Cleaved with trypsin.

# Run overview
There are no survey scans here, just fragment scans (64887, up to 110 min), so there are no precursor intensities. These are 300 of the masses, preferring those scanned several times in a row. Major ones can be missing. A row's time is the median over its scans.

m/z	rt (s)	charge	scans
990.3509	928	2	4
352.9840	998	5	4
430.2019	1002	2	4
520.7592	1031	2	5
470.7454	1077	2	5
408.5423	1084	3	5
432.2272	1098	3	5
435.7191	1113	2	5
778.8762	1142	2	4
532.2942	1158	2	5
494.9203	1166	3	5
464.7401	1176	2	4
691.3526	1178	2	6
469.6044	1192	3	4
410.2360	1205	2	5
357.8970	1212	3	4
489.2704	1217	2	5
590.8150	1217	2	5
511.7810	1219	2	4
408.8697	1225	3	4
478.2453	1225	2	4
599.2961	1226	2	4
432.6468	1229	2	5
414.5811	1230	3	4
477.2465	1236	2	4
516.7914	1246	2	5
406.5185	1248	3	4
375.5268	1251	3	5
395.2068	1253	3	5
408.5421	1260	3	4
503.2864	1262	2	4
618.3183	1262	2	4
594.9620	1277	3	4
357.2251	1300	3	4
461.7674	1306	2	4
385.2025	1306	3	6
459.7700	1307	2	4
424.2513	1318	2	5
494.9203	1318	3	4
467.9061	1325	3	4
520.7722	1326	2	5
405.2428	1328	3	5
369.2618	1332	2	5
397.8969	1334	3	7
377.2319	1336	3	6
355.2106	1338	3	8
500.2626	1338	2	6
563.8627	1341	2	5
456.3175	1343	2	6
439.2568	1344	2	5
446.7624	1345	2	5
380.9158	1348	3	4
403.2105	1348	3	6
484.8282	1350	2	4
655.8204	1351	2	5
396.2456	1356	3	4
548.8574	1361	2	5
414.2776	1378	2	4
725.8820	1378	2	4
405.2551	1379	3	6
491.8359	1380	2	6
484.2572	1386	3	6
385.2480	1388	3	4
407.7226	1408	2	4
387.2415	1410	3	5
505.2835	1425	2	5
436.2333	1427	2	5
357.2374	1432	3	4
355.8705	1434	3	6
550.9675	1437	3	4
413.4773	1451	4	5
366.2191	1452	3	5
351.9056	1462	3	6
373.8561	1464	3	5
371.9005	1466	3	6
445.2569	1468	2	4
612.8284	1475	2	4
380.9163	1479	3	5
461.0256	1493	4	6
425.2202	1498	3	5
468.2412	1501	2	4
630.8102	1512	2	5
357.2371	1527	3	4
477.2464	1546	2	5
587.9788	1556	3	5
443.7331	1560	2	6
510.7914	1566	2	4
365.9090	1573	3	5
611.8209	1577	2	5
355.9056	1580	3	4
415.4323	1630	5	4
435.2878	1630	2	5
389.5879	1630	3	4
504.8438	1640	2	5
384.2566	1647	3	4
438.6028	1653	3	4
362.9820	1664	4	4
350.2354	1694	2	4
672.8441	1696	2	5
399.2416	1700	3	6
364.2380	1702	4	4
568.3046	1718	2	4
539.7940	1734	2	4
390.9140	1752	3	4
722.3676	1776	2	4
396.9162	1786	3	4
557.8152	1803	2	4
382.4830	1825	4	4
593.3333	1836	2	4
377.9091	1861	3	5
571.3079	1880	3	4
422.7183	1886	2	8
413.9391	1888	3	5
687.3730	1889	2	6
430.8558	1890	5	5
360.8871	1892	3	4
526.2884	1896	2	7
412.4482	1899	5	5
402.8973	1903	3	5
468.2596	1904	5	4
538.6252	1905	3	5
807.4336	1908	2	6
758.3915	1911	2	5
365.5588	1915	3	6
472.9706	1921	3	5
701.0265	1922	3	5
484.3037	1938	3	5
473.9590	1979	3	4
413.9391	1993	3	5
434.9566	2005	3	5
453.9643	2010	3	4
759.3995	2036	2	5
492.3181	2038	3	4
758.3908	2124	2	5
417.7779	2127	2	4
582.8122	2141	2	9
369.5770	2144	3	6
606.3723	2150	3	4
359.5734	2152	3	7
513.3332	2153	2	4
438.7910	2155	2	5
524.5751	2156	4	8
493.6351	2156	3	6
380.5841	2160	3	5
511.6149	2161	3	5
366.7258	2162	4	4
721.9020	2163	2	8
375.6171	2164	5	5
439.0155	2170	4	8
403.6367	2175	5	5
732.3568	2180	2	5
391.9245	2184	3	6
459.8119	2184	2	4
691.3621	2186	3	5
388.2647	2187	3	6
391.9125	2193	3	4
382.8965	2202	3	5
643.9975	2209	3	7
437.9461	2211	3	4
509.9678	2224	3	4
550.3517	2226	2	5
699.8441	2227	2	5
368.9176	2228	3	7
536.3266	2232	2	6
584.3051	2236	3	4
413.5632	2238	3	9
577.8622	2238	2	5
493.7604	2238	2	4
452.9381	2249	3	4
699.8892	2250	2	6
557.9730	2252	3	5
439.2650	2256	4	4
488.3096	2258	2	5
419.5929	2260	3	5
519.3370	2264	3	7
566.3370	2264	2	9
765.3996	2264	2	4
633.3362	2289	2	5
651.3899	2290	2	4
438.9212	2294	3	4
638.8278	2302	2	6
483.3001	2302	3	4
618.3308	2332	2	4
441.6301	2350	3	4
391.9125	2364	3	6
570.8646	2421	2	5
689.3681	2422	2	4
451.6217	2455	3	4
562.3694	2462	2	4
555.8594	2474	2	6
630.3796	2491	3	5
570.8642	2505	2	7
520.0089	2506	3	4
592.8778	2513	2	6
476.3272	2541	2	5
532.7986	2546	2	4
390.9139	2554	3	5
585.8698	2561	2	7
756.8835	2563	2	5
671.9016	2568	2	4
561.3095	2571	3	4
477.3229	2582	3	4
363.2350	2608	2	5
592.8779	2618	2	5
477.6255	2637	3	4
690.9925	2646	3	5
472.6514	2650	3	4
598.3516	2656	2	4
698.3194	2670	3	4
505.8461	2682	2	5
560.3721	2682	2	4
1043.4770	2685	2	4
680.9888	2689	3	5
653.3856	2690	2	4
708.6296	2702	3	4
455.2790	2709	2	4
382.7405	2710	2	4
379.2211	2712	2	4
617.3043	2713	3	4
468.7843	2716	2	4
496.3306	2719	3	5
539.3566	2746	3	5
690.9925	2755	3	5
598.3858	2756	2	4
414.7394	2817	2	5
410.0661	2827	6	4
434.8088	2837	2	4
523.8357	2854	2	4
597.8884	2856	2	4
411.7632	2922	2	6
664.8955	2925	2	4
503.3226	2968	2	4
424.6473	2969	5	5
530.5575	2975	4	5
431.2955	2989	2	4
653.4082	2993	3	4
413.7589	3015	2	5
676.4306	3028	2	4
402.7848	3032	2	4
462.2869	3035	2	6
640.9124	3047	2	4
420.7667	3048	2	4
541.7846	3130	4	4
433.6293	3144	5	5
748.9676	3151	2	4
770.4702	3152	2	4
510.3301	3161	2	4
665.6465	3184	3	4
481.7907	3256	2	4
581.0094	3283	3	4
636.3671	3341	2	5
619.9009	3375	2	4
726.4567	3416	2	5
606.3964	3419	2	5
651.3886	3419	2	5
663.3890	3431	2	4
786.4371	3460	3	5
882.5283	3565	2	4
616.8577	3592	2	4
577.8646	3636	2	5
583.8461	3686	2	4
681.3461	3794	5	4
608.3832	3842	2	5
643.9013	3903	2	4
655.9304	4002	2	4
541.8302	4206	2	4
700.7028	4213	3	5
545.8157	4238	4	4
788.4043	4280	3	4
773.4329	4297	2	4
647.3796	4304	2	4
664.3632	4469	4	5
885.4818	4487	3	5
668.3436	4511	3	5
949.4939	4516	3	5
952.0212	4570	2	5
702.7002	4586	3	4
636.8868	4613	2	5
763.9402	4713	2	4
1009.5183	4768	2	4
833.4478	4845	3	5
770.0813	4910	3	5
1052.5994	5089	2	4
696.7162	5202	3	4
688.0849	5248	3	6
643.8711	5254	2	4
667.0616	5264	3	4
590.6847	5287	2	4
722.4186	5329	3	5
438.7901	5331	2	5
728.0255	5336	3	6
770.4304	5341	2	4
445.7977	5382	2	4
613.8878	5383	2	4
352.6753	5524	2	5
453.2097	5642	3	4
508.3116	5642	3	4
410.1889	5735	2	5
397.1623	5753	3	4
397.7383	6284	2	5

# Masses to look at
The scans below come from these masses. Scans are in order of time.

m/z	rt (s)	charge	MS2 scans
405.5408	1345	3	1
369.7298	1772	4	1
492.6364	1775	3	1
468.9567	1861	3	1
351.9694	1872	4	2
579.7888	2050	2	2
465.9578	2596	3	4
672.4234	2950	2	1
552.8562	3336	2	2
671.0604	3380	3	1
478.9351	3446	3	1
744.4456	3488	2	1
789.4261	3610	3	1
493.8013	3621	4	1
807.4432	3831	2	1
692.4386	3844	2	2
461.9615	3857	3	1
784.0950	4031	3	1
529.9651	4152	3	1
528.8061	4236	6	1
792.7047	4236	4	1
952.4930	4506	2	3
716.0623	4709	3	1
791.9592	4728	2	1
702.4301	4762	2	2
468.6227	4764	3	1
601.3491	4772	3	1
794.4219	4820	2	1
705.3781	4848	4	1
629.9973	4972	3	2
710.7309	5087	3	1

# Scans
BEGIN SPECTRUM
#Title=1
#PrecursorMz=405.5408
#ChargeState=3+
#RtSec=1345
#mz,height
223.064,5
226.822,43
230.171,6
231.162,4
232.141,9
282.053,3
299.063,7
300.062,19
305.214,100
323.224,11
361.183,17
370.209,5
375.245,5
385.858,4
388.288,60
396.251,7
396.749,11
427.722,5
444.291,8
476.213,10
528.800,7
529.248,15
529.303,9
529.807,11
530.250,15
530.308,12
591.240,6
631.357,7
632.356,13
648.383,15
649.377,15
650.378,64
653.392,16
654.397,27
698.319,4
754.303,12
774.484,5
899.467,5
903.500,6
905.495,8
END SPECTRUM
Best candidate: [+304.2071]-RYDDEGR, probability 0.90
Peaks accounted for:
| m/z | ion |
|---|---|
| 232.141 | y(2) |
| 361.183 | y(3) |
| 476.213 | y(4) |
| 591.240 | y(5) |
| 754.303 | y(6) |
| 231.162 | b(1)++ |
| 370.209 | b(3)++ |
| 427.722 | b(4)++ |
| 305.214 | intact tag |

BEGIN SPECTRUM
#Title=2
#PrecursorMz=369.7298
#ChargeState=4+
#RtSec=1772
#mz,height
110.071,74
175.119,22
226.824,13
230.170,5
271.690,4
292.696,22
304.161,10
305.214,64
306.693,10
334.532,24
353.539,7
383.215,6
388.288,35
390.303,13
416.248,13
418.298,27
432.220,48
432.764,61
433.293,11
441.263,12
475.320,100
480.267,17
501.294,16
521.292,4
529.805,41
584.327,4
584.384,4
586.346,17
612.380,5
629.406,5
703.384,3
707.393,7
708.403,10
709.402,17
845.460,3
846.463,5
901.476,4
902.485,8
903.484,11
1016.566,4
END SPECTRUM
Best candidate: [+304.2071]-LGHK[+304.2071]QER, probability 0.99
Peaks accounted for:
| m/z | ion |
|---|---|
| 175.119 | y(1) |
| 304.161 | y(2) |
| 432.220 | y(3) |
| 432.764 | y(4)++ |
| 501.294 | y(5)++ |
| 334.532 | y(5)+++ |
| 529.805 | y(6)++ |
| 353.539 | y(6)+++ |
| 418.298 | b(1) |
| 475.320 | b(2) |
| 612.380 | b(3) |
| 306.693 | b(3)++ |
| 521.292 | y(6)-NH3++ |
| 390.303 | a(1) |
| 584.384 | a(3) |
| 110.071 | immonium H |
| 305.214 | intact tag |

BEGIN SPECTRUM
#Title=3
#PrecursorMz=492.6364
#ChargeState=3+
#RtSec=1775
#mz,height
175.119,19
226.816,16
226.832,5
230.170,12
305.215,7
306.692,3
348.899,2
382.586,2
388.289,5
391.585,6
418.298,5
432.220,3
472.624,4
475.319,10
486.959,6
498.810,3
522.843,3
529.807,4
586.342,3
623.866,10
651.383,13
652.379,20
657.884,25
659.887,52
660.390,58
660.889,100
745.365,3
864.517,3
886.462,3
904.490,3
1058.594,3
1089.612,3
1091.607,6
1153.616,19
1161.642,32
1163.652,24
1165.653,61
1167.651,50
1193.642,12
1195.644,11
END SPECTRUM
Same neutral mass as scan 2, at another charge and at about the same time. The peaks in common include scan 2's b(1), b(2), b(3)++, y(1), y(3) and y(6)++.
Best candidate: [+304.2071]-LGHK[+304.2071]QER, probability 0.90
Peaks accounted for:
| m/z | ion |
|---|---|
| 175.119 | y(1) |
| 432.220 | y(3) |
| 864.517 | y(4) |
| 1058.594 | y(6) |
| 529.807 | y(6)++ |
| 418.298 | b(1) |
| 475.319 | b(2) |
| 306.692 | b(3)++ |
| 522.843 | b(4)++ |
| 486.959 | precursor-NH3+++ |
| 305.215 | intact tag |

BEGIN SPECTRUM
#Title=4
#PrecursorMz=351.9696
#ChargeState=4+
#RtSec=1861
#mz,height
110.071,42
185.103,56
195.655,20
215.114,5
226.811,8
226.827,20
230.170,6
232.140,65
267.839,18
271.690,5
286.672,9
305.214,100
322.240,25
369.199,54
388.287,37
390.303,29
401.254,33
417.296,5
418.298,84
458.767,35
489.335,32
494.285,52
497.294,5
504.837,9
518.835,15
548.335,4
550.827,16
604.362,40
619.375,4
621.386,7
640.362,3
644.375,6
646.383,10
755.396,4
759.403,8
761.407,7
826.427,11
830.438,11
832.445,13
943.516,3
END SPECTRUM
Best candidate: [+304.2071]-IADK[+304.2071]HGR, probability 0.99
Peaks accounted for:
| m/z | ion |
|---|---|
| 232.140 | y(2) |
| 369.199 | y(3) |
| 185.103 | y(3)++ |
| 401.254 | y(4)++ |
| 267.839 | y(4)+++ |
| 458.767 | y(5)++ |
| 494.285 | y(6)++ |
| 418.298 | b(1) |
| 489.335 | b(2) |
| 604.362 | b(3) |
| 518.835 | b(4)++ |
| 215.114 | y(2)-NH3 |
| 390.303 | a(1) |
| 548.335 | int(DK[+304.2071]) |
| 619.375 | int(ADK[+304.2071]) |
| 110.071 | immonium H |
| 305.214 | intact tag |

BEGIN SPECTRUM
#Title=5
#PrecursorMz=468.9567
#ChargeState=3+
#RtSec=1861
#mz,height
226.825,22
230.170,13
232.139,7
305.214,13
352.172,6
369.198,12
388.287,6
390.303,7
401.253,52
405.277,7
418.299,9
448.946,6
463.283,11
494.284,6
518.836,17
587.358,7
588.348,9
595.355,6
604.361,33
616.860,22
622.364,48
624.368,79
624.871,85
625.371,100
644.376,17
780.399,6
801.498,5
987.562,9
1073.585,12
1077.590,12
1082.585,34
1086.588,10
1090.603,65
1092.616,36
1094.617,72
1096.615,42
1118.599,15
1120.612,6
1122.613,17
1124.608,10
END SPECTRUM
Same neutral mass as scan 4, at another charge and at about the same time. The peaks in common include scan 4's b(1), b(3), b(4)++, y(2), y(3), y(4)++ and y(6)++.
Best candidate: [+304.2071]-IADK[+304.2071]HGR, probability 0.95
Peaks accounted for:
| m/z | ion |
|---|---|
| 232.139 | y(2) |
| 369.198 | y(3) |
| 801.498 | y(4) |
| 401.253 | y(4)++ |
| 987.562 | y(6) |
| 494.284 | y(6)++ |
| 418.299 | b(1) |
| 604.361 | b(3) |
| 518.836 | b(4)++ |
| 587.358 | b(5)++ |
| 352.172 | y(3)-NH3 |
| 390.303 | a(1) |
| 463.283 | precursor-NH3+++ |
| 305.214 | intact tag |

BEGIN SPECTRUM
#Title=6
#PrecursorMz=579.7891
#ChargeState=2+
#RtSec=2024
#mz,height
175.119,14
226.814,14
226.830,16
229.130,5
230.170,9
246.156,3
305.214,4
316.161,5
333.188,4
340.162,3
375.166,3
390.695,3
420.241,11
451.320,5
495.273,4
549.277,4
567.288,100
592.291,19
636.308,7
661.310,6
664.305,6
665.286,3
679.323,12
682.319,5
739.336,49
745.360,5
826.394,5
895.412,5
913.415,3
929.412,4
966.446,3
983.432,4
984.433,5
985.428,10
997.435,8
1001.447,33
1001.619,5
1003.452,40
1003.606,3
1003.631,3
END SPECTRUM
Best candidate: [+304.2071]-DGN[+0.9840]SFSAR, probability 0.99
Peaks accounted for:
| m/z | ion |
|---|---|
| 175.119 | y(1) |
| 246.156 | y(2) |
| 333.188 | y(3) |
| 567.288 | y(5) |
| 682.319 | y(6) |
| 739.336 | y(7) |
| 420.241 | b(1) |
| 592.291 | b(3) |
| 679.323 | b(4) |
| 826.394 | b(5) |
| 913.415 | b(6) |
| 229.130 | y(2)-NH3 |
| 316.161 | y(3)-NH3 |
| 549.277 | y(5)-H2O |
| 664.305 | y(6)-H2O |
| 665.286 | y(6)-NH3 |
| 661.310 | b(4)-H2O |
| 895.412 | b(6)-H2O |
| 966.446 | b(7)-H2O |
| 305.214 | intact tag |

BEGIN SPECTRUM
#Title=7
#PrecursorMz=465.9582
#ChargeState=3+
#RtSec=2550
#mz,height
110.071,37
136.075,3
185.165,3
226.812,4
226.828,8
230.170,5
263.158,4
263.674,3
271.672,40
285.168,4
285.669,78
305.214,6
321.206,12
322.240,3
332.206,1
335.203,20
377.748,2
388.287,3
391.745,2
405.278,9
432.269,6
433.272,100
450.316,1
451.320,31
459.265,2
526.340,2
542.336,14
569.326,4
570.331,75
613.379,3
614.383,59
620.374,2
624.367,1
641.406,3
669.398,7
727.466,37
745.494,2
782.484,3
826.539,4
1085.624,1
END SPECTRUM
Best candidate: unknown

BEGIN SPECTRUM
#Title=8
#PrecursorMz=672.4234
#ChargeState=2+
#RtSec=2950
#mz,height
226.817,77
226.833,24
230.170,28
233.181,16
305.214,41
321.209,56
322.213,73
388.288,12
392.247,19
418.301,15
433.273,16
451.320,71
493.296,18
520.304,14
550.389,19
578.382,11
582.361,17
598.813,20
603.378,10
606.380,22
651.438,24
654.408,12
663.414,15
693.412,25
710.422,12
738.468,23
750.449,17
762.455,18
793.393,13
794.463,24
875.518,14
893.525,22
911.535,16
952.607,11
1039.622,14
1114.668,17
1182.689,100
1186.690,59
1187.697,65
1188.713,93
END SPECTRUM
Best candidate: [+304.2071]-STLSTVK[+304.2071], probability 0.99
Peaks accounted for:
| m/z | ion |
|---|---|
| 451.320 | y(1) |
| 550.389 | y(2) |
| 651.438 | y(3) |
| 738.468 | y(4) |
| 952.607 | y(6) |
| 392.247 | b(1) |
| 493.296 | b(2) |
| 606.380 | b(3) |
| 693.412 | b(4) |
| 794.463 | b(5) |
| 893.525 | b(6) |
| 875.518 | b(6)-H2O |
| 578.382 | a(3) |
| 663.414 | precursor-H2O++ |
| 305.214 | intact tag |

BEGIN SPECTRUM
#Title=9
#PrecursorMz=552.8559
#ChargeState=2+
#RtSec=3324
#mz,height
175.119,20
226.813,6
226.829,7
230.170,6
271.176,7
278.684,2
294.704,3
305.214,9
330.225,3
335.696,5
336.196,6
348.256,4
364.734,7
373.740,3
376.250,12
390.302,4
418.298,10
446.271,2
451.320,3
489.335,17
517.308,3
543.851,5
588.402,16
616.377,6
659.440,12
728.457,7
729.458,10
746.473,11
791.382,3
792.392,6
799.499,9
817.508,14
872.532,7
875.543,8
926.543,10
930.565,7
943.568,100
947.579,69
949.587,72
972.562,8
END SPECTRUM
Best candidate: [+304.2071]-AIVASAIR, probability 0.99
Peaks accounted for:
| m/z | ion |
|---|---|
| 175.119 | y(1) |
| 446.271 | y(4) |
| 517.308 | y(5) |
| 616.377 | y(6) |
| 729.458 | y(7) |
| 376.250 | b(1) |
| 489.335 | b(2) |
| 588.402 | b(3) |
| 659.440 | b(4) |
| 746.473 | b(5) |
| 817.508 | b(6) |
| 271.176 | y(2)-NH3 |
| 728.457 | b(5)-H2O |
| 799.499 | b(6)-H2O |
| 348.256 | a(1) |
| 543.851 | precursor-H2O++ |
| 305.214 | intact tag |

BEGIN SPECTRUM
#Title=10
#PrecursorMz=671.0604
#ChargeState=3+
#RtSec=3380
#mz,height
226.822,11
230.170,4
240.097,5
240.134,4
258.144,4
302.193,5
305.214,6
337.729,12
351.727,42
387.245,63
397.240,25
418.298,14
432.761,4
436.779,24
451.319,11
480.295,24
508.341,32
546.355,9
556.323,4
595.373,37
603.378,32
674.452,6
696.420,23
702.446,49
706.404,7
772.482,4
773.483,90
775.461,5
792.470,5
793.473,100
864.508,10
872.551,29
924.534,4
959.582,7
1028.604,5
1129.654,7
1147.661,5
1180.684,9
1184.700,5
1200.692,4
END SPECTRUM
Best candidate: [+304.2071]-IQGVAVSSTAPTSGK[+304.2071], probability 0.99
Peaks accounted for:
| m/z | ion |
|---|---|
| 451.319 | y(1) |
| 508.341 | y(2) |
| 595.373 | y(3) |
| 696.420 | y(4) |
| 793.473 | y(5) |
| 397.240 | y(5)++ |
| 864.508 | y(6) |
| 432.761 | y(6)++ |
| 418.298 | b(1) |
| 546.355 | b(2) |
| 603.378 | b(3) |
| 702.446 | b(4) |
| 773.483 | b(5) |
| 872.551 | b(6) |
| 959.582 | b(7) |
| 1147.661 | b(9) |
| 775.461 | y(5)-H2O |
| 1028.604 | b(8)-H2O |
| 1129.654 | b(9)-H2O |
| 1200.692 | b(10)-H2O |
| 674.452 | a(4) |
| 240.134 | int(AVS-H2O) |
| 258.144 | int(AVS) |
| 305.214 | intact tag |

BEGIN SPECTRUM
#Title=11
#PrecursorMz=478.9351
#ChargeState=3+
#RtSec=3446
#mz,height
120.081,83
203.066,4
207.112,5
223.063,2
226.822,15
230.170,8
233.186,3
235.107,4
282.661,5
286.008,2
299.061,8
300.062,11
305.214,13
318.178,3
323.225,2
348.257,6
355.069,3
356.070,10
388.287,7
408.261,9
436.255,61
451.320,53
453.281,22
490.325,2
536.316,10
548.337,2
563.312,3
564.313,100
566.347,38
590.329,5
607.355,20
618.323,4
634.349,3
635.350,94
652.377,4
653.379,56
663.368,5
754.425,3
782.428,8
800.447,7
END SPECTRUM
Best candidate: [+304.2071]-MQAFSDK[+304.2071], probability 0.99
Peaks accounted for:
| m/z | ion |
|---|---|
| 451.320 | y(1) |
| 566.347 | y(2) |
| 653.379 | y(3) |
| 800.447 | y(4) |
| 436.255 | b(1) |
| 564.313 | b(2) |
| 635.350 | b(3) |
| 548.337 | y(2)-H2O |
| 618.323 | b(3)-NH3 |
| 408.261 | a(1) |
| 536.316 | a(2) |
| 607.355 | a(3) |
| 203.066 | int(SD) |
| 207.112 | int(FS-CO) |
| 235.107 | int(FS) |
| 120.081 | immonium F |
| 305.214 | intact tag |

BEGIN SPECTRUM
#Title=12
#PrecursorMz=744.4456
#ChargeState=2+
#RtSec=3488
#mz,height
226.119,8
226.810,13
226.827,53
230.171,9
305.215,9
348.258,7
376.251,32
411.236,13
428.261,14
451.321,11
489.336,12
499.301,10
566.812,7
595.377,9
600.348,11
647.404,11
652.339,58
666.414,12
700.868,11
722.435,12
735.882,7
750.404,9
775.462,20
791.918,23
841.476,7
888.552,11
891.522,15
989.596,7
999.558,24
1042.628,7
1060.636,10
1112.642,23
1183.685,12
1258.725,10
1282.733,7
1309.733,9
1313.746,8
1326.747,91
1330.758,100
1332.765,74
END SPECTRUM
Best candidate: [+304.2071]-ALGTQITAPVGR, probability 0.99
Peaks accounted for:
| m/z | ion |
|---|---|
| 428.261 | y(4) |
| 499.301 | y(5) |
| 600.348 | y(6) |
| 999.558 | y(10) |
| 1112.642 | y(11) |
| 376.251 | b(1) |
| 489.336 | b(2) |
| 647.404 | b(4) |
| 775.462 | b(5) |
| 888.552 | b(6) |
| 989.596 | b(7) |
| 1060.636 | b(8) |
| 411.236 | y(4)-NH3 |
| 1042.628 | b(8)-H2O |
| 348.258 | a(1) |
| 305.215 | intact tag |

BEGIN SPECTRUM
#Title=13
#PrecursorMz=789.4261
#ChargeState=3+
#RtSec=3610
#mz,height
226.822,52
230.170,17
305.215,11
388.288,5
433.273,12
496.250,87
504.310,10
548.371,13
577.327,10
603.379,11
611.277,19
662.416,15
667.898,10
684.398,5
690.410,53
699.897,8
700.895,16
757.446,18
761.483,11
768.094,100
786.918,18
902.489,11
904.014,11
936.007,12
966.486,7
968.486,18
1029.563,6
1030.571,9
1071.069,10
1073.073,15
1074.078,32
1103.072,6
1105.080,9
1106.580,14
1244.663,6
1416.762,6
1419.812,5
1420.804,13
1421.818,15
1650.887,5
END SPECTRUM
Best candidate: [+304.2071]-QAVTM[+15.9949]DK[+304.2071]PFLN[+0.9840]AYSR, probability 0.99
Peaks accounted for:
| m/z | ion |
|---|---|
| 496.250 | y(4) |
| 611.277 | y(5) |
| 968.486 | y(8) |
| 700.895 | y(9)++ |
| 433.273 | b(1) |
| 504.310 | b(2) |
| 603.379 | b(3) |
| 966.486 | b(6) |
| 699.897 | b(7)++ |
| 936.007 | b(11)++ |
| 902.489 | b(6)-CH4SO |
| 768.094 | precursor-CH4SO+++ |
| 305.215 | intact tag |

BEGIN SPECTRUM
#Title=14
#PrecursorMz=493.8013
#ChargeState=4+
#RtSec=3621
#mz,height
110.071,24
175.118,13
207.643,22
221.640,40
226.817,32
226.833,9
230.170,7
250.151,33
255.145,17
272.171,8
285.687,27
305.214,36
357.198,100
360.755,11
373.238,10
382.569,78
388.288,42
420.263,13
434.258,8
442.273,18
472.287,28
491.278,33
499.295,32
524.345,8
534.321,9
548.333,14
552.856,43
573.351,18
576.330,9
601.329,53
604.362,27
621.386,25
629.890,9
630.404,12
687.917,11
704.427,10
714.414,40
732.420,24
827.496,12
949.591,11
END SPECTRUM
Best candidate: [+304.2071]-HGVDK[+304.2071]LLEVTPR, probability 0.99
Peaks accounted for:
| m/z | ion |
|---|---|
| 175.118 | y(1) |
| 272.171 | y(2) |
| 472.287 | y(4) |
| 601.329 | y(5) |
| 714.414 | y(6) |
| 827.496 | y(7) |
| 630.404 | y(8)++ |
| 687.917 | y(9)++ |
| 442.273 | b(1) |
| 221.640 | b(1)++ |
| 499.295 | b(2) |
| 250.151 | b(2)++ |
| 357.198 | b(4)++ |
| 573.351 | b(5)++ |
| 382.569 | b(5)+++ |
| 629.890 | b(6)++ |
| 420.263 | b(6)+++ |
| 255.145 | y(2)-NH3 |
| 548.333 | int(DK[+304.2071]) |
| 704.427 | int(GVDK[+304.2071]) |
| 110.071 | immonium H |
| 305.214 | intact tag |

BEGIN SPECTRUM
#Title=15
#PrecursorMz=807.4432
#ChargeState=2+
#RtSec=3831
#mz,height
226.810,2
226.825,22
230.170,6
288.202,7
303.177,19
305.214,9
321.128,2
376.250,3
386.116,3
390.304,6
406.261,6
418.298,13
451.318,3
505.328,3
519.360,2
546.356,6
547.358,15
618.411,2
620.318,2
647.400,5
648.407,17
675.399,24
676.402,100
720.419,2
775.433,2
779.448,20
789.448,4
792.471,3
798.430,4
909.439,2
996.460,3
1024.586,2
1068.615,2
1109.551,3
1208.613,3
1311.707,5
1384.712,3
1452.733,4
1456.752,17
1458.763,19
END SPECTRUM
Best candidate: [+304.2071]-TVLSSIYQDQR, probability 0.90
Peaks accounted for:
| m/z | ion |
|---|---|
| 303.177 | y(2) |
| 909.439 | y(7) |
| 996.460 | y(8) |
| 1109.551 | y(9) |
| 1208.613 | y(10) |
| 406.261 | b(1) |
| 505.328 | b(2) |
| 618.411 | b(3) |
| 792.471 | b(5) |
| 1068.615 | b(7) |
| 1311.707 | b(9) |
| 798.430 | precursor-H2O++ |
| 305.214 | intact tag |

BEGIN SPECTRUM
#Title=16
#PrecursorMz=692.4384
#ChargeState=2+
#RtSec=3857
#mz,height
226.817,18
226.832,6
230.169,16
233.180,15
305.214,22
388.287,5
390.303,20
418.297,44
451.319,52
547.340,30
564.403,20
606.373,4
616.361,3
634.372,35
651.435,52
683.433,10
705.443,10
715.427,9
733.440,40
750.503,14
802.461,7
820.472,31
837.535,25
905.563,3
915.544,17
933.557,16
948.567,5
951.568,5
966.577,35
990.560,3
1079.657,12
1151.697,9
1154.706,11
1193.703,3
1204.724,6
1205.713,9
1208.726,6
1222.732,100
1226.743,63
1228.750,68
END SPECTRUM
Best candidate: [+304.2071]-IESVSLK[+304.2071], probability 0.99
Peaks accounted for:
| m/z | ion |
|---|---|
| 451.319 | y(1) |
| 564.403 | y(2) |
| 651.435 | y(3) |
| 750.503 | y(4) |
| 837.535 | y(5) |
| 966.577 | y(6) |
| 418.297 | b(1) |
| 547.340 | b(2) |
| 634.372 | b(3) |
| 733.440 | b(4) |
| 820.472 | b(5) |
| 933.557 | b(6) |
| 948.567 | y(6)-H2O |
| 616.361 | b(3)-H2O |
| 715.427 | b(4)-H2O |
| 802.461 | b(5)-H2O |
| 915.544 | b(6)-H2O |
| 390.303 | a(1) |
| 606.373 | a(3) |
| 705.443 | a(4) |
| 905.563 | a(6) |
| 683.433 | precursor-H2O++ |
| 305.214 | intact tag |

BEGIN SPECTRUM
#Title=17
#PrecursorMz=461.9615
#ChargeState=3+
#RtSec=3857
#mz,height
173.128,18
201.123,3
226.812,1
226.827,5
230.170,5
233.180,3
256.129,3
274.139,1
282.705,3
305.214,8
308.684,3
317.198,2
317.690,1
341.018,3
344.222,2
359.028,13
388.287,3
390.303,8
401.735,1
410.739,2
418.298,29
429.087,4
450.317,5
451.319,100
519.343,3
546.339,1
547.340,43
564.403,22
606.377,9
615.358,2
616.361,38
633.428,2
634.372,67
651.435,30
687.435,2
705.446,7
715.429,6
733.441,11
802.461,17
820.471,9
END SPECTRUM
Same neutral mass as scan 16, in a different charge state and at about the same time. The peaks in common include that scan's b(1), b(2), b(3), b(4), b(5), y(1), y(2) and y(3).
Best candidate: [+304.2071]-IESVSLK[+304.2071], probability 0.99
Peaks accounted for:
| m/z | ion |
|---|---|
| 451.319 | y(1) |
| 564.403 | y(2) |
| 282.705 | y(2)++ |
| 651.435 | y(3) |
| 418.298 | b(1) |
| 547.340 | b(2) |
| 634.372 | b(3) |
| 733.441 | b(4) |
| 820.471 | b(5) |
| 633.428 | y(3)-H2O |
| 616.361 | b(3)-H2O |
| 715.429 | b(4)-H2O |
| 802.461 | b(5)-H2O |
| 390.303 | a(1) |
| 519.343 | a(2) |
| 606.377 | a(3) |
| 705.446 | a(4) |
| 173.128 | int(SL-CO) |
| 201.123 | int(SL) |
| 256.129 | int(SVS-H2O) |
| 274.139 | int(SVS) |
| 305.214 | intact tag |

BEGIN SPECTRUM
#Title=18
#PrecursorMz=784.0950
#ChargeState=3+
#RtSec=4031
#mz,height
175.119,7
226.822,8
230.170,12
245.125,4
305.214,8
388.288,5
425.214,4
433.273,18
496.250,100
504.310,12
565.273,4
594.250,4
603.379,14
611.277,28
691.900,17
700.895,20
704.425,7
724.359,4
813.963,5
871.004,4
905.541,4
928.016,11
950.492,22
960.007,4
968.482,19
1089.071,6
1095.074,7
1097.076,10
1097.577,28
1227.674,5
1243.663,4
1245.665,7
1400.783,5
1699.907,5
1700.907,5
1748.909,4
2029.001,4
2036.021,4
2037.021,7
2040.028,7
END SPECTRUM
Relative to scan 13, the neutral mass is about 15.99 Da lighter. Recurring here: that scan's b(1), b(2), b(3), y(4), y(5), y(8) and y(9)++. Moved by the same mass, divided by the ion's charge: that scan's b(6) to 950.492, b(7)++ to 691.900, b(11)++ to 928.016.
Best candidate: [+304.2071]-QAVTMDK[+304.2071]PFLN[+0.9840]AYSR, probability 0.99
Peaks accounted for:
| m/z | ion |
|---|---|
| 175.119 | y(1) |
| 425.214 | y(3) |
| 496.250 | y(4) |
| 611.277 | y(5) |
| 724.359 | y(6) |
| 968.482 | y(8) |
| 1400.783 | y(9) |
| 700.895 | y(9)++ |
| 433.273 | b(1) |
| 504.310 | b(2) |
| 603.379 | b(3) |
| 704.425 | b(4) |
| 950.492 | b(6) |
| 691.900 | b(7)++ |
| 813.963 | b(9)++ |
| 928.016 | b(11)++ |
| 245.125 | y(2)-NH3 |
| 594.250 | y(5)-NH3 |
| 305.214 | intact tag |

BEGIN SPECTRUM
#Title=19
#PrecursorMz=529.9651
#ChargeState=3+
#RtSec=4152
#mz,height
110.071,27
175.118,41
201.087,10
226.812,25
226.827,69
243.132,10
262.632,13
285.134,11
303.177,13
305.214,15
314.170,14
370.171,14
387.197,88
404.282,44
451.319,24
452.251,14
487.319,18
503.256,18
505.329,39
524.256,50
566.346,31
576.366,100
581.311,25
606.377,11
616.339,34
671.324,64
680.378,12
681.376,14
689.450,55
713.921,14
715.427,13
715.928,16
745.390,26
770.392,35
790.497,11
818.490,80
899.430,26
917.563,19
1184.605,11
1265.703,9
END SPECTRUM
Best candidate: [+304.2071]-VTALEVFHPDR, probability 0.99
Peaks accounted for:
| m/z | ion |
|---|---|
| 175.118 | y(1) |
| 387.197 | y(3) |
| 524.256 | y(4) |
| 262.632 | y(4)++ |
| 671.324 | y(5) |
| 770.392 | y(6) |
| 899.430 | y(7) |
| 1184.605 | y(10) |
| 404.282 | b(1) |
| 505.329 | b(2) |
| 576.366 | b(3) |
| 689.450 | b(4) |
| 818.490 | b(5) |
| 917.563 | b(6) |
| 370.171 | y(3)-NH3 |
| 487.319 | b(2)-H2O |
| 790.497 | a(5) |
| 243.132 | int(LE) |
| 285.134 | int(FH) |
| 314.170 | int(ALE) |
| 110.071 | immonium H |
| 305.214 | intact tag |

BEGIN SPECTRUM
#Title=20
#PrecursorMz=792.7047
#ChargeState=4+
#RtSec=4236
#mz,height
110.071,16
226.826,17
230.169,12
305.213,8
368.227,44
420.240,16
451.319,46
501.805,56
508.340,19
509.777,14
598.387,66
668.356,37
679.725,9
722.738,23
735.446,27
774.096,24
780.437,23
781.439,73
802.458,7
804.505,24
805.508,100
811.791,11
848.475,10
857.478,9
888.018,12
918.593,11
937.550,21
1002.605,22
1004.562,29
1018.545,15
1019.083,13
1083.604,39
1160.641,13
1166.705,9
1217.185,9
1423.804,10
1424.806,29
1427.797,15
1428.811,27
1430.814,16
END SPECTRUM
Best candidate: [+304.2071]-VLRDDDNK[+304.2071]PLVYEPGLHFK[+304.2071], probability 0.99
Peaks accounted for:
| m/z | ion |
|---|---|
| 451.319 | y(1) |
| 598.387 | y(2) |
| 735.446 | y(3) |
| 368.227 | y(3)++ |
| 1002.605 | y(6) |
| 501.805 | y(6)++ |
| 802.458 | y(11)++ |
| 1018.545 | b(6) |
| 509.777 | b(6)++ |
| 888.018 | b(10)++ |
| 937.550 | b(11)++ |
| 1019.083 | b(12)++ |
| 679.725 | b(12)+++ |
| 1083.604 | b(13)++ |
| 722.738 | b(13)+++ |
| 1160.641 | b(15)++ |
| 774.096 | b(15)+++ |
| 1217.185 | b(16)++ |
| 811.791 | b(16)+++ |
| 857.478 | b(17)+++ |
| 110.071 | immonium H |
| 305.213 | intact tag |
Apparently also in the isolation window: [+304.2071]-DTFIPTVGK[+304.2071] (2+), giving y(2) 508.340, b(3) 668.356, b(4) 781.439, y(5) 805.508, y(6) 918.593, y(8) 1166.705

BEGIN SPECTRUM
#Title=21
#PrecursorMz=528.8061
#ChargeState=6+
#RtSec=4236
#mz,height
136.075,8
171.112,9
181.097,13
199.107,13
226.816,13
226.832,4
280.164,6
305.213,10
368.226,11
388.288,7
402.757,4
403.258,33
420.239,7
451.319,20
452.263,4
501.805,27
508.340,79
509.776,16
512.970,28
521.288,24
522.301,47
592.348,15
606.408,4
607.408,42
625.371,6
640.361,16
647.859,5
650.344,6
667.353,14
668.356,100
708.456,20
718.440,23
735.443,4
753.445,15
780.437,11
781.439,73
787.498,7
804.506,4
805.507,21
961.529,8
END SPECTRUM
The same neutral mass as scan 20, in a different charge state and at about the same time. Recurring here: that scan's b(6)++, y(1), y(3), y(3)++ and y(6)++.
Best candidate: [+304.2071]-VLRDDDNK[+304.2071]PLVYEPGLHFK[+304.2071], probability 0.90
Peaks accounted for:
| m/z | ion |
|---|---|
| 451.319 | y(1) |
| 735.443 | y(3) |
| 368.226 | y(3)++ |
| 501.805 | y(6)++ |
| 647.859 | y(8)++ |
| 452.263 | b(5)++ |
| 509.776 | b(6)++ |
| 522.301 | b(8)+++ |
| 592.348 | b(10)+++ |
| 625.371 | b(11)+++ |
| 136.075 | immonium Y |
| 305.213 | intact tag |

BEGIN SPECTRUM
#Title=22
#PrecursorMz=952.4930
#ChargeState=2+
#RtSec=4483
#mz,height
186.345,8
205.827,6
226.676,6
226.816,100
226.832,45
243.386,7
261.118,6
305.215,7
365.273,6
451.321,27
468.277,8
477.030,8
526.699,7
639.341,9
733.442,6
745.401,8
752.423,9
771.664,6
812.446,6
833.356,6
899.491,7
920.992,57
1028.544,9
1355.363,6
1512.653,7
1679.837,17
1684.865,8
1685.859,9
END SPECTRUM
Best candidate: [+304.2071]-YGNLFEM[+15.9949]YDK[+304.2071], probability 0.99
Peaks accounted for:
| m/z | ion |
|---|---|
| 451.321 | y(1) |
| 468.277 | b(1) |
| 639.341 | b(3) |
| 752.423 | b(4) |
| 899.491 | b(5) |
| 1028.544 | b(6) |
| 812.446 | y(4)-CH4SO |
| 305.215 | intact tag |

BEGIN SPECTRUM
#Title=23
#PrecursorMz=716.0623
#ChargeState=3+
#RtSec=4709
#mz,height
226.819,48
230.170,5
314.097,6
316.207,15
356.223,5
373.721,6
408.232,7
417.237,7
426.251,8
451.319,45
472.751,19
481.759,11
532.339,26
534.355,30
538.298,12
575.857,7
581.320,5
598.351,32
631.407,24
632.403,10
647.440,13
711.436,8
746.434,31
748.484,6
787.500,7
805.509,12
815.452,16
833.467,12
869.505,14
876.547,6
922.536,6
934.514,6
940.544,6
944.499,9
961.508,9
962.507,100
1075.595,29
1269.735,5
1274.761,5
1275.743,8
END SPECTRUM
Best candidate: [+304.2071]-NLVDSEIMAGTLM[+15.9949]K[+304.2071], probability 0.99
Peaks accounted for:
| m/z | ion |
|---|---|
| 451.319 | y(1) |
| 598.351 | y(2) |
| 711.436 | y(3) |
| 356.223 | y(3)++ |
| 869.505 | y(5) |
| 940.544 | y(6) |
| 532.339 | b(2) |
| 631.407 | b(3) |
| 746.434 | b(4) |
| 833.467 | b(5) |
| 962.507 | b(6) |
| 1075.595 | b(7) |
| 534.355 | y(2)-CH4SO |
| 647.440 | y(3)-CH4SO |
| 748.484 | y(4)-CH4SO |
| 805.509 | y(5)-CH4SO |
| 426.251 | y(5)-H2O++ |
| 876.547 | y(6)-CH4SO |
| 922.536 | y(6)-H2O |
| 815.452 | b(5)-H2O |
| 944.499 | b(6)-H2O |
| 934.514 | a(6) |

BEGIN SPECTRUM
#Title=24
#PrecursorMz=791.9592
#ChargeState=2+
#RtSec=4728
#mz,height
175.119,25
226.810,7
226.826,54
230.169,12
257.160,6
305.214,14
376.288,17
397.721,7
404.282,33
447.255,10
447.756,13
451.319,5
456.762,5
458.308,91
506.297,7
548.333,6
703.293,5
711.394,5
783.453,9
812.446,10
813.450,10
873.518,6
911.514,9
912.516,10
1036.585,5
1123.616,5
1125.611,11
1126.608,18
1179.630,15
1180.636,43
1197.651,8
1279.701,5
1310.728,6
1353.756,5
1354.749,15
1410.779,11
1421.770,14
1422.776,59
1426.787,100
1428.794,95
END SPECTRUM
Best candidate: [+304.2071]-VGSYTVVDALVR, probability 0.99
Peaks accounted for:
| m/z | ion |
|---|---|
| 175.119 | y(1) |
| 458.308 | y(4) |
| 1179.630 | y(11) |
| 404.282 | b(1) |
| 548.333 | b(3) |
| 711.394 | b(4) |
| 812.446 | b(5) |
| 911.514 | b(6) |
| 1125.611 | b(8) |
| 257.160 | y(2)-NH3 |
| 376.288 | a(1) |
| 783.453 | precursor-NH3++ |
| 305.214 | intact tag |
| 813.450 | b(5) isotope |

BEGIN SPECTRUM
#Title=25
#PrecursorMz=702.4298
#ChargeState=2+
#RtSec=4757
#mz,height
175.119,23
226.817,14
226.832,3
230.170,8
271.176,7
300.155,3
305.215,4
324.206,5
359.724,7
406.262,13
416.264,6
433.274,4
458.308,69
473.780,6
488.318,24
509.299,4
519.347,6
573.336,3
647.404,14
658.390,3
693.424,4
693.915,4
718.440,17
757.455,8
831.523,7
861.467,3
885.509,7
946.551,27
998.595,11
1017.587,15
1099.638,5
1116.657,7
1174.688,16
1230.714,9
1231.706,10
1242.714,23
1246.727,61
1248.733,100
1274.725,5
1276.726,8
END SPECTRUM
Best candidate: [+304.2071]-TLQALDAVIR, probability 0.99
Peaks accounted for:
| m/z | ion |
|---|---|
| 175.119 | y(1) |
| 458.308 | y(4) |
| 573.336 | y(5) |
| 757.455 | y(7) |
| 885.509 | y(8) |
| 998.595 | y(9) |
| 406.262 | b(1) |
| 519.347 | b(2) |
| 647.404 | b(3) |
| 718.440 | b(4) |
| 831.523 | b(5) |
| 946.551 | b(6) |
| 1017.587 | b(7) |
| 1116.657 | b(8) |
| 271.176 | y(2)-NH3 |
| 1099.638 | b(8)-NH3 |
| 693.424 | precursor-H2O++ |
| 693.915 | precursor-NH3++ |
| 300.155 | int(ALD) |
| 305.215 | intact tag |

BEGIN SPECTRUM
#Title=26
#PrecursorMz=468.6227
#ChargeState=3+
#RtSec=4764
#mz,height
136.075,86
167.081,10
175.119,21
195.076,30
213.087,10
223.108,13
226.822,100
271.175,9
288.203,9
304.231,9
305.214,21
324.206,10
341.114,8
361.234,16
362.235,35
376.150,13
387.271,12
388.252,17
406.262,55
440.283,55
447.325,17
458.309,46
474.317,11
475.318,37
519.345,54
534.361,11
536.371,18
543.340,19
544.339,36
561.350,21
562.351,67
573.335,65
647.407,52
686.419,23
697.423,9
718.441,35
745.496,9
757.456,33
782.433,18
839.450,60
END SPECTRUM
Same neutral mass as scan 25, in a different charge state and at about the same time. Recurring here: that scan's b(1), b(2), b(3), b(4), y(1), y(4), y(5) and y(7).
Best candidate: [+304.2071]-TLQALDAVIR, probability 0.99
Peaks accounted for:
| m/z | ion |
|---|---|
| 175.119 | y(1) |
| 288.203 | y(2) |
| 387.271 | y(3) |
| 458.309 | y(4) |
| 573.335 | y(5) |
| 686.419 | y(6) |
| 757.456 | y(7) |
| 406.262 | b(1) |
| 519.345 | b(2) |
| 647.407 | b(3) |
| 718.441 | b(4) |
| 271.175 | y(2)-NH3 |
| 305.214 | intact tag |

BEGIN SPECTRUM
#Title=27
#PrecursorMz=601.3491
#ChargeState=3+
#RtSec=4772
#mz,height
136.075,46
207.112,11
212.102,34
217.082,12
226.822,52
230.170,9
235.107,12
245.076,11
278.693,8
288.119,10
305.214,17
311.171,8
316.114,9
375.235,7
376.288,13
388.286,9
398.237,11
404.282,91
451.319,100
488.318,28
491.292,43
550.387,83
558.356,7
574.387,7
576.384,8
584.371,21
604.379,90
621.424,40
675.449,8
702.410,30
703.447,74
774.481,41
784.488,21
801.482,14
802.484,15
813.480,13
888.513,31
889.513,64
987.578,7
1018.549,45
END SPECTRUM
Best candidate: [+304.2071]-WLVAN[+0.9840]EYAVK[+304.2071], probability 0.98
Peaks accounted for:
| m/z | ion |
|---|---|
| 451.319 | y(1) |
| 550.387 | y(2) |
| 621.424 | y(3) |
| 784.488 | y(4) |
| 491.292 | b(1) |
| 604.379 | b(2) |
| 703.447 | b(3) |
| 774.481 | b(4) |
| 889.513 | b(5) |
| 1018.549 | b(6) |
| 576.384 | a(2) |
| 675.449 | a(3) |
| 207.112 | int(YA-CO) |
| 217.082 | int(N[+0.9840]E-CO) |
| 235.107 | int(YA) |
| 245.076 | int(N[+0.9840]E) |
| 316.114 | int(AN[+0.9840]E) |
| 136.075 | immonium Y |
| 305.214 | intact tag |

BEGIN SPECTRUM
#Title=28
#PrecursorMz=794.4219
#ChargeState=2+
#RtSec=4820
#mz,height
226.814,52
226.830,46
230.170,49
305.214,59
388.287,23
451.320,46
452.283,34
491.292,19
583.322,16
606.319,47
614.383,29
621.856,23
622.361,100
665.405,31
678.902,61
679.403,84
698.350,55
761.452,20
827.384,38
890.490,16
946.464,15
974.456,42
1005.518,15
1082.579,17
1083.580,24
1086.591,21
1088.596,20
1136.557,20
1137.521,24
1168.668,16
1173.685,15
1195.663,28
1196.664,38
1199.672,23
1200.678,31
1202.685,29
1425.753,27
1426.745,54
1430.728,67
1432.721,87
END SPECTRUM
Best candidate: [+304.2071]-FMDEFYK[+304.2071], probability 0.99
Peaks accounted for:
| m/z | ion |
|---|---|
| 451.320 | y(1) |
| 614.383 | y(2) |
| 761.452 | y(3) |
| 890.490 | y(4) |
| 1005.518 | y(5) |
| 1136.557 | y(6) |
| 452.283 | b(1) |
| 583.322 | b(2) |
| 698.350 | b(3) |
| 827.384 | b(4) |
| 974.456 | b(5) |
| 1137.521 | b(6) |
| 946.464 | a(5) |
| 305.214 | intact tag |

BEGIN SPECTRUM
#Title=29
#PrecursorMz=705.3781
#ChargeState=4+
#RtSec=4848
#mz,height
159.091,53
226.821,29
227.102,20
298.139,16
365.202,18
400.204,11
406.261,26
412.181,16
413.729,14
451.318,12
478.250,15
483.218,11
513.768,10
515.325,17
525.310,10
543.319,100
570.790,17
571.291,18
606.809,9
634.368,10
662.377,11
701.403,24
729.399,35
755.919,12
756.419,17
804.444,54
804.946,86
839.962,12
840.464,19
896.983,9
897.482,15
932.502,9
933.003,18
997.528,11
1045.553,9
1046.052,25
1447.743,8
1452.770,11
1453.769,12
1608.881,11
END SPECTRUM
Best candidate: [+304.2071]-THWPEANAPGWFVALDRDK[+304.2071], probability 0.99
Peaks accounted for:
| m/z | ion |
|---|---|
| 451.318 | y(1) |
| 634.368 | y(8)++ |
| 755.919 | y(10)++ |
| 804.444 | y(11)++ |
| 839.962 | y(12)++ |
| 896.983 | y(13)++ |
| 932.502 | y(14)++ |
| 1045.553 | y(16)++ |
| 406.261 | b(1) |
| 543.319 | b(2) |
| 729.399 | b(3) |
| 365.202 | b(3)++ |
| 413.729 | b(4)++ |
| 478.250 | b(5)++ |
| 513.768 | b(6)++ |
| 570.790 | b(7)++ |
| 525.310 | b(2)-H2O |
| 515.325 | a(2) |
| 701.403 | a(3) |
| 227.102 | int(PE) |
| 298.139 | int(PEA) |
| 412.181 | int(PEAN) |
| 483.218 | int(PEANA) |
| 159.091 | immonium W |
| 571.291 | b(7)++ isotope |
| 756.419 | y(10)++ isotope |
| 804.946 | y(11)++ isotope |
| 840.464 | y(12)++ isotope |
| 897.482 | y(13)++ isotope |
| 933.003 | y(14)++ isotope |

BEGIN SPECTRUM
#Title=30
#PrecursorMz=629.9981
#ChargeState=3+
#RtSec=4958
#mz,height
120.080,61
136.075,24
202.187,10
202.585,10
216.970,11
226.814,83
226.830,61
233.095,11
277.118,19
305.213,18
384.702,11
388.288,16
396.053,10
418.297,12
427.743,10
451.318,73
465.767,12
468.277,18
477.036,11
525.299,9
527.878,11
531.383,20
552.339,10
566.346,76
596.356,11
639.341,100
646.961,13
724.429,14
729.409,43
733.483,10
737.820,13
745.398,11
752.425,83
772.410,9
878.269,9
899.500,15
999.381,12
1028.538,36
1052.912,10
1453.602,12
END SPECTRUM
Relative to scan 22, this peptide measures about 16.00 Da lighter. Shared peaks include scan 22's b(1), b(3), b(4), b(5), b(6) and y(1).
Best candidate: [+304.2071]-YGNLFEMYDK[+304.2071], probability 0.99
Peaks accounted for:
| m/z | ion |
|---|---|
| 451.318 | y(1) |
| 566.346 | y(2) |
| 729.409 | y(3) |
| 468.277 | b(1) |
| 525.299 | b(2) |
| 639.341 | b(3) |
| 752.425 | b(4) |
| 899.500 | b(5) |
| 1028.538 | b(6) |
| 724.429 | a(4) |
| 277.118 | int(FE) |
| 120.080 | immonium F |
| 136.075 | immonium Y |
| 305.213 | intact tag |

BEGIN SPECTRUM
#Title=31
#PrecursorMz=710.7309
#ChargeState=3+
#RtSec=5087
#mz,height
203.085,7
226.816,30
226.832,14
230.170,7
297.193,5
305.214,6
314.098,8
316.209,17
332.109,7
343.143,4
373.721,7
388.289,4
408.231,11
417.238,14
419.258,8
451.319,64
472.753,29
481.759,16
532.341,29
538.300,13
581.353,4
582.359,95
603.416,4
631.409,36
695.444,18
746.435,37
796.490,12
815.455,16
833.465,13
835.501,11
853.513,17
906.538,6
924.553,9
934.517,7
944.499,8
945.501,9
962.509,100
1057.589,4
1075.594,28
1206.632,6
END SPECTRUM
Relative to scan 23, this peptide measures about 15.99 Da lighter. Shared peaks include that scan's b(2), b(3), b(4), b(5), b(6), b(7) and y(1). Shifted by that mass: that scan's y(2) to 582.359, y(3) to 695.444, y(5) to 853.513, y(6) to 924.553.
Best candidate: [+304.2071]-NLVDSEIMAGTLMK[+304.2071], probability 0.99
Peaks accounted for:
| m/z | ion |
|---|---|
| 451.319 | y(1) |
| 582.359 | y(2) |
| 695.444 | y(3) |
| 796.490 | y(4) |
| 853.513 | y(5) |
| 924.553 | y(6) |
| 419.258 | b(1) |
| 532.341 | b(2) |
| 631.409 | b(3) |
| 746.435 | b(4) |
| 833.465 | b(5) |
| 962.509 | b(6) |
| 1075.594 | b(7) |
| 1206.632 | b(8) |
| 835.501 | y(5)-H2O |
| 906.538 | y(6)-H2O |
| 815.455 | b(5)-H2O |
| 944.499 | b(6)-H2O |
| 1057.589 | b(7)-H2O |
| 603.416 | a(3) |
| 934.517 | a(6) |
| 203.085 | int(MA) |
| 314.098 | int(DSE-H2O) |
| 332.109 | int(DSE) |
| 305.214 | intact tag |
| 945.501 | b(6)-H2O isotope |

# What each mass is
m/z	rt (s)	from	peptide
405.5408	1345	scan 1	[+304.2071]-RYDDEGR
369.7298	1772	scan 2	[+304.2071]-LGHK[+304.2071]QER
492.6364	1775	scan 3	[+304.2071]-LGHK[+304.2071]QER
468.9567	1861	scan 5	[+304.2071]-IADK[+304.2071]HGR
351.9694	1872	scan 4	[+304.2071]-IADK[+304.2071]HGR
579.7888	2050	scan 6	[+304.2071]-DGN[+0.9840]SFSAR
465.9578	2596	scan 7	unknown
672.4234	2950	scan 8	[+304.2071]-STLSTVK[+304.2071]
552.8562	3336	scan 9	[+304.2071]-AIVASAIR
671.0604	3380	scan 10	[+304.2071]-IQGVAVSSTAPTSGK[+304.2071]
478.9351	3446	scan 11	[+304.2071]-MQAFSDK[+304.2071]
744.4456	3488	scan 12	[+304.2071]-ALGTQITAPVGR
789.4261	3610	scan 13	[+304.2071]-QAVTM[+15.9949]DK[+304.2071]PFLN[+0.9840]AYSR
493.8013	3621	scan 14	[+304.2071]-HGVDK[+304.2071]LLEVTPR
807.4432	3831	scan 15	[+304.2071]-TVLSSIYQDQR
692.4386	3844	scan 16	[+304.2071]-IESVSLK[+304.2071]
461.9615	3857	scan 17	[+304.2071]-IESVSLK[+304.2071]
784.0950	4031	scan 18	[+304.2071]-QAVTMDK[+304.2071]PFLN[+0.9840]AYSR
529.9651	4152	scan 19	[+304.2071]-VTALEVFHPDR
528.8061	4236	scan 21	[+304.2071]-VLRDDDNK[+304.2071]PLVYEPGLHFK[+304.2071]
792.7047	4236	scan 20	[+304.2071]-VLRDDDNK[+304.2071]PLVYEPGLHFK[+304.2071]
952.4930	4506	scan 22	[+304.2071]-YGNLFEM[+15.9949]YDK[+304.2071]
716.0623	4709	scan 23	[+304.2071]-NLVDSEIMAGTLM[+15.9949]K[+304.2071]
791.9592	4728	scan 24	[+304.2071]-VGSYTVVDALVR
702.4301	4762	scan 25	[+304.2071]-TLQALDAVIR
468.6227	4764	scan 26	[+304.2071]-TLQALDAVIR
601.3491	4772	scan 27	[+304.2071]-WLVAN[+0.9840]EYAVK[+304.2071]
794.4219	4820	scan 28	[+304.2071]-FMDEFYK[+304.2071]
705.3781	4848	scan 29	[+304.2071]-THWPEANAPGWFVALDRDK[+304.2071]
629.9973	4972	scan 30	[+304.2071]-YGNLFEMYDK[+304.2071]
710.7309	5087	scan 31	[+304.2071]-NLVDSEIMAGTLMK[+304.2071]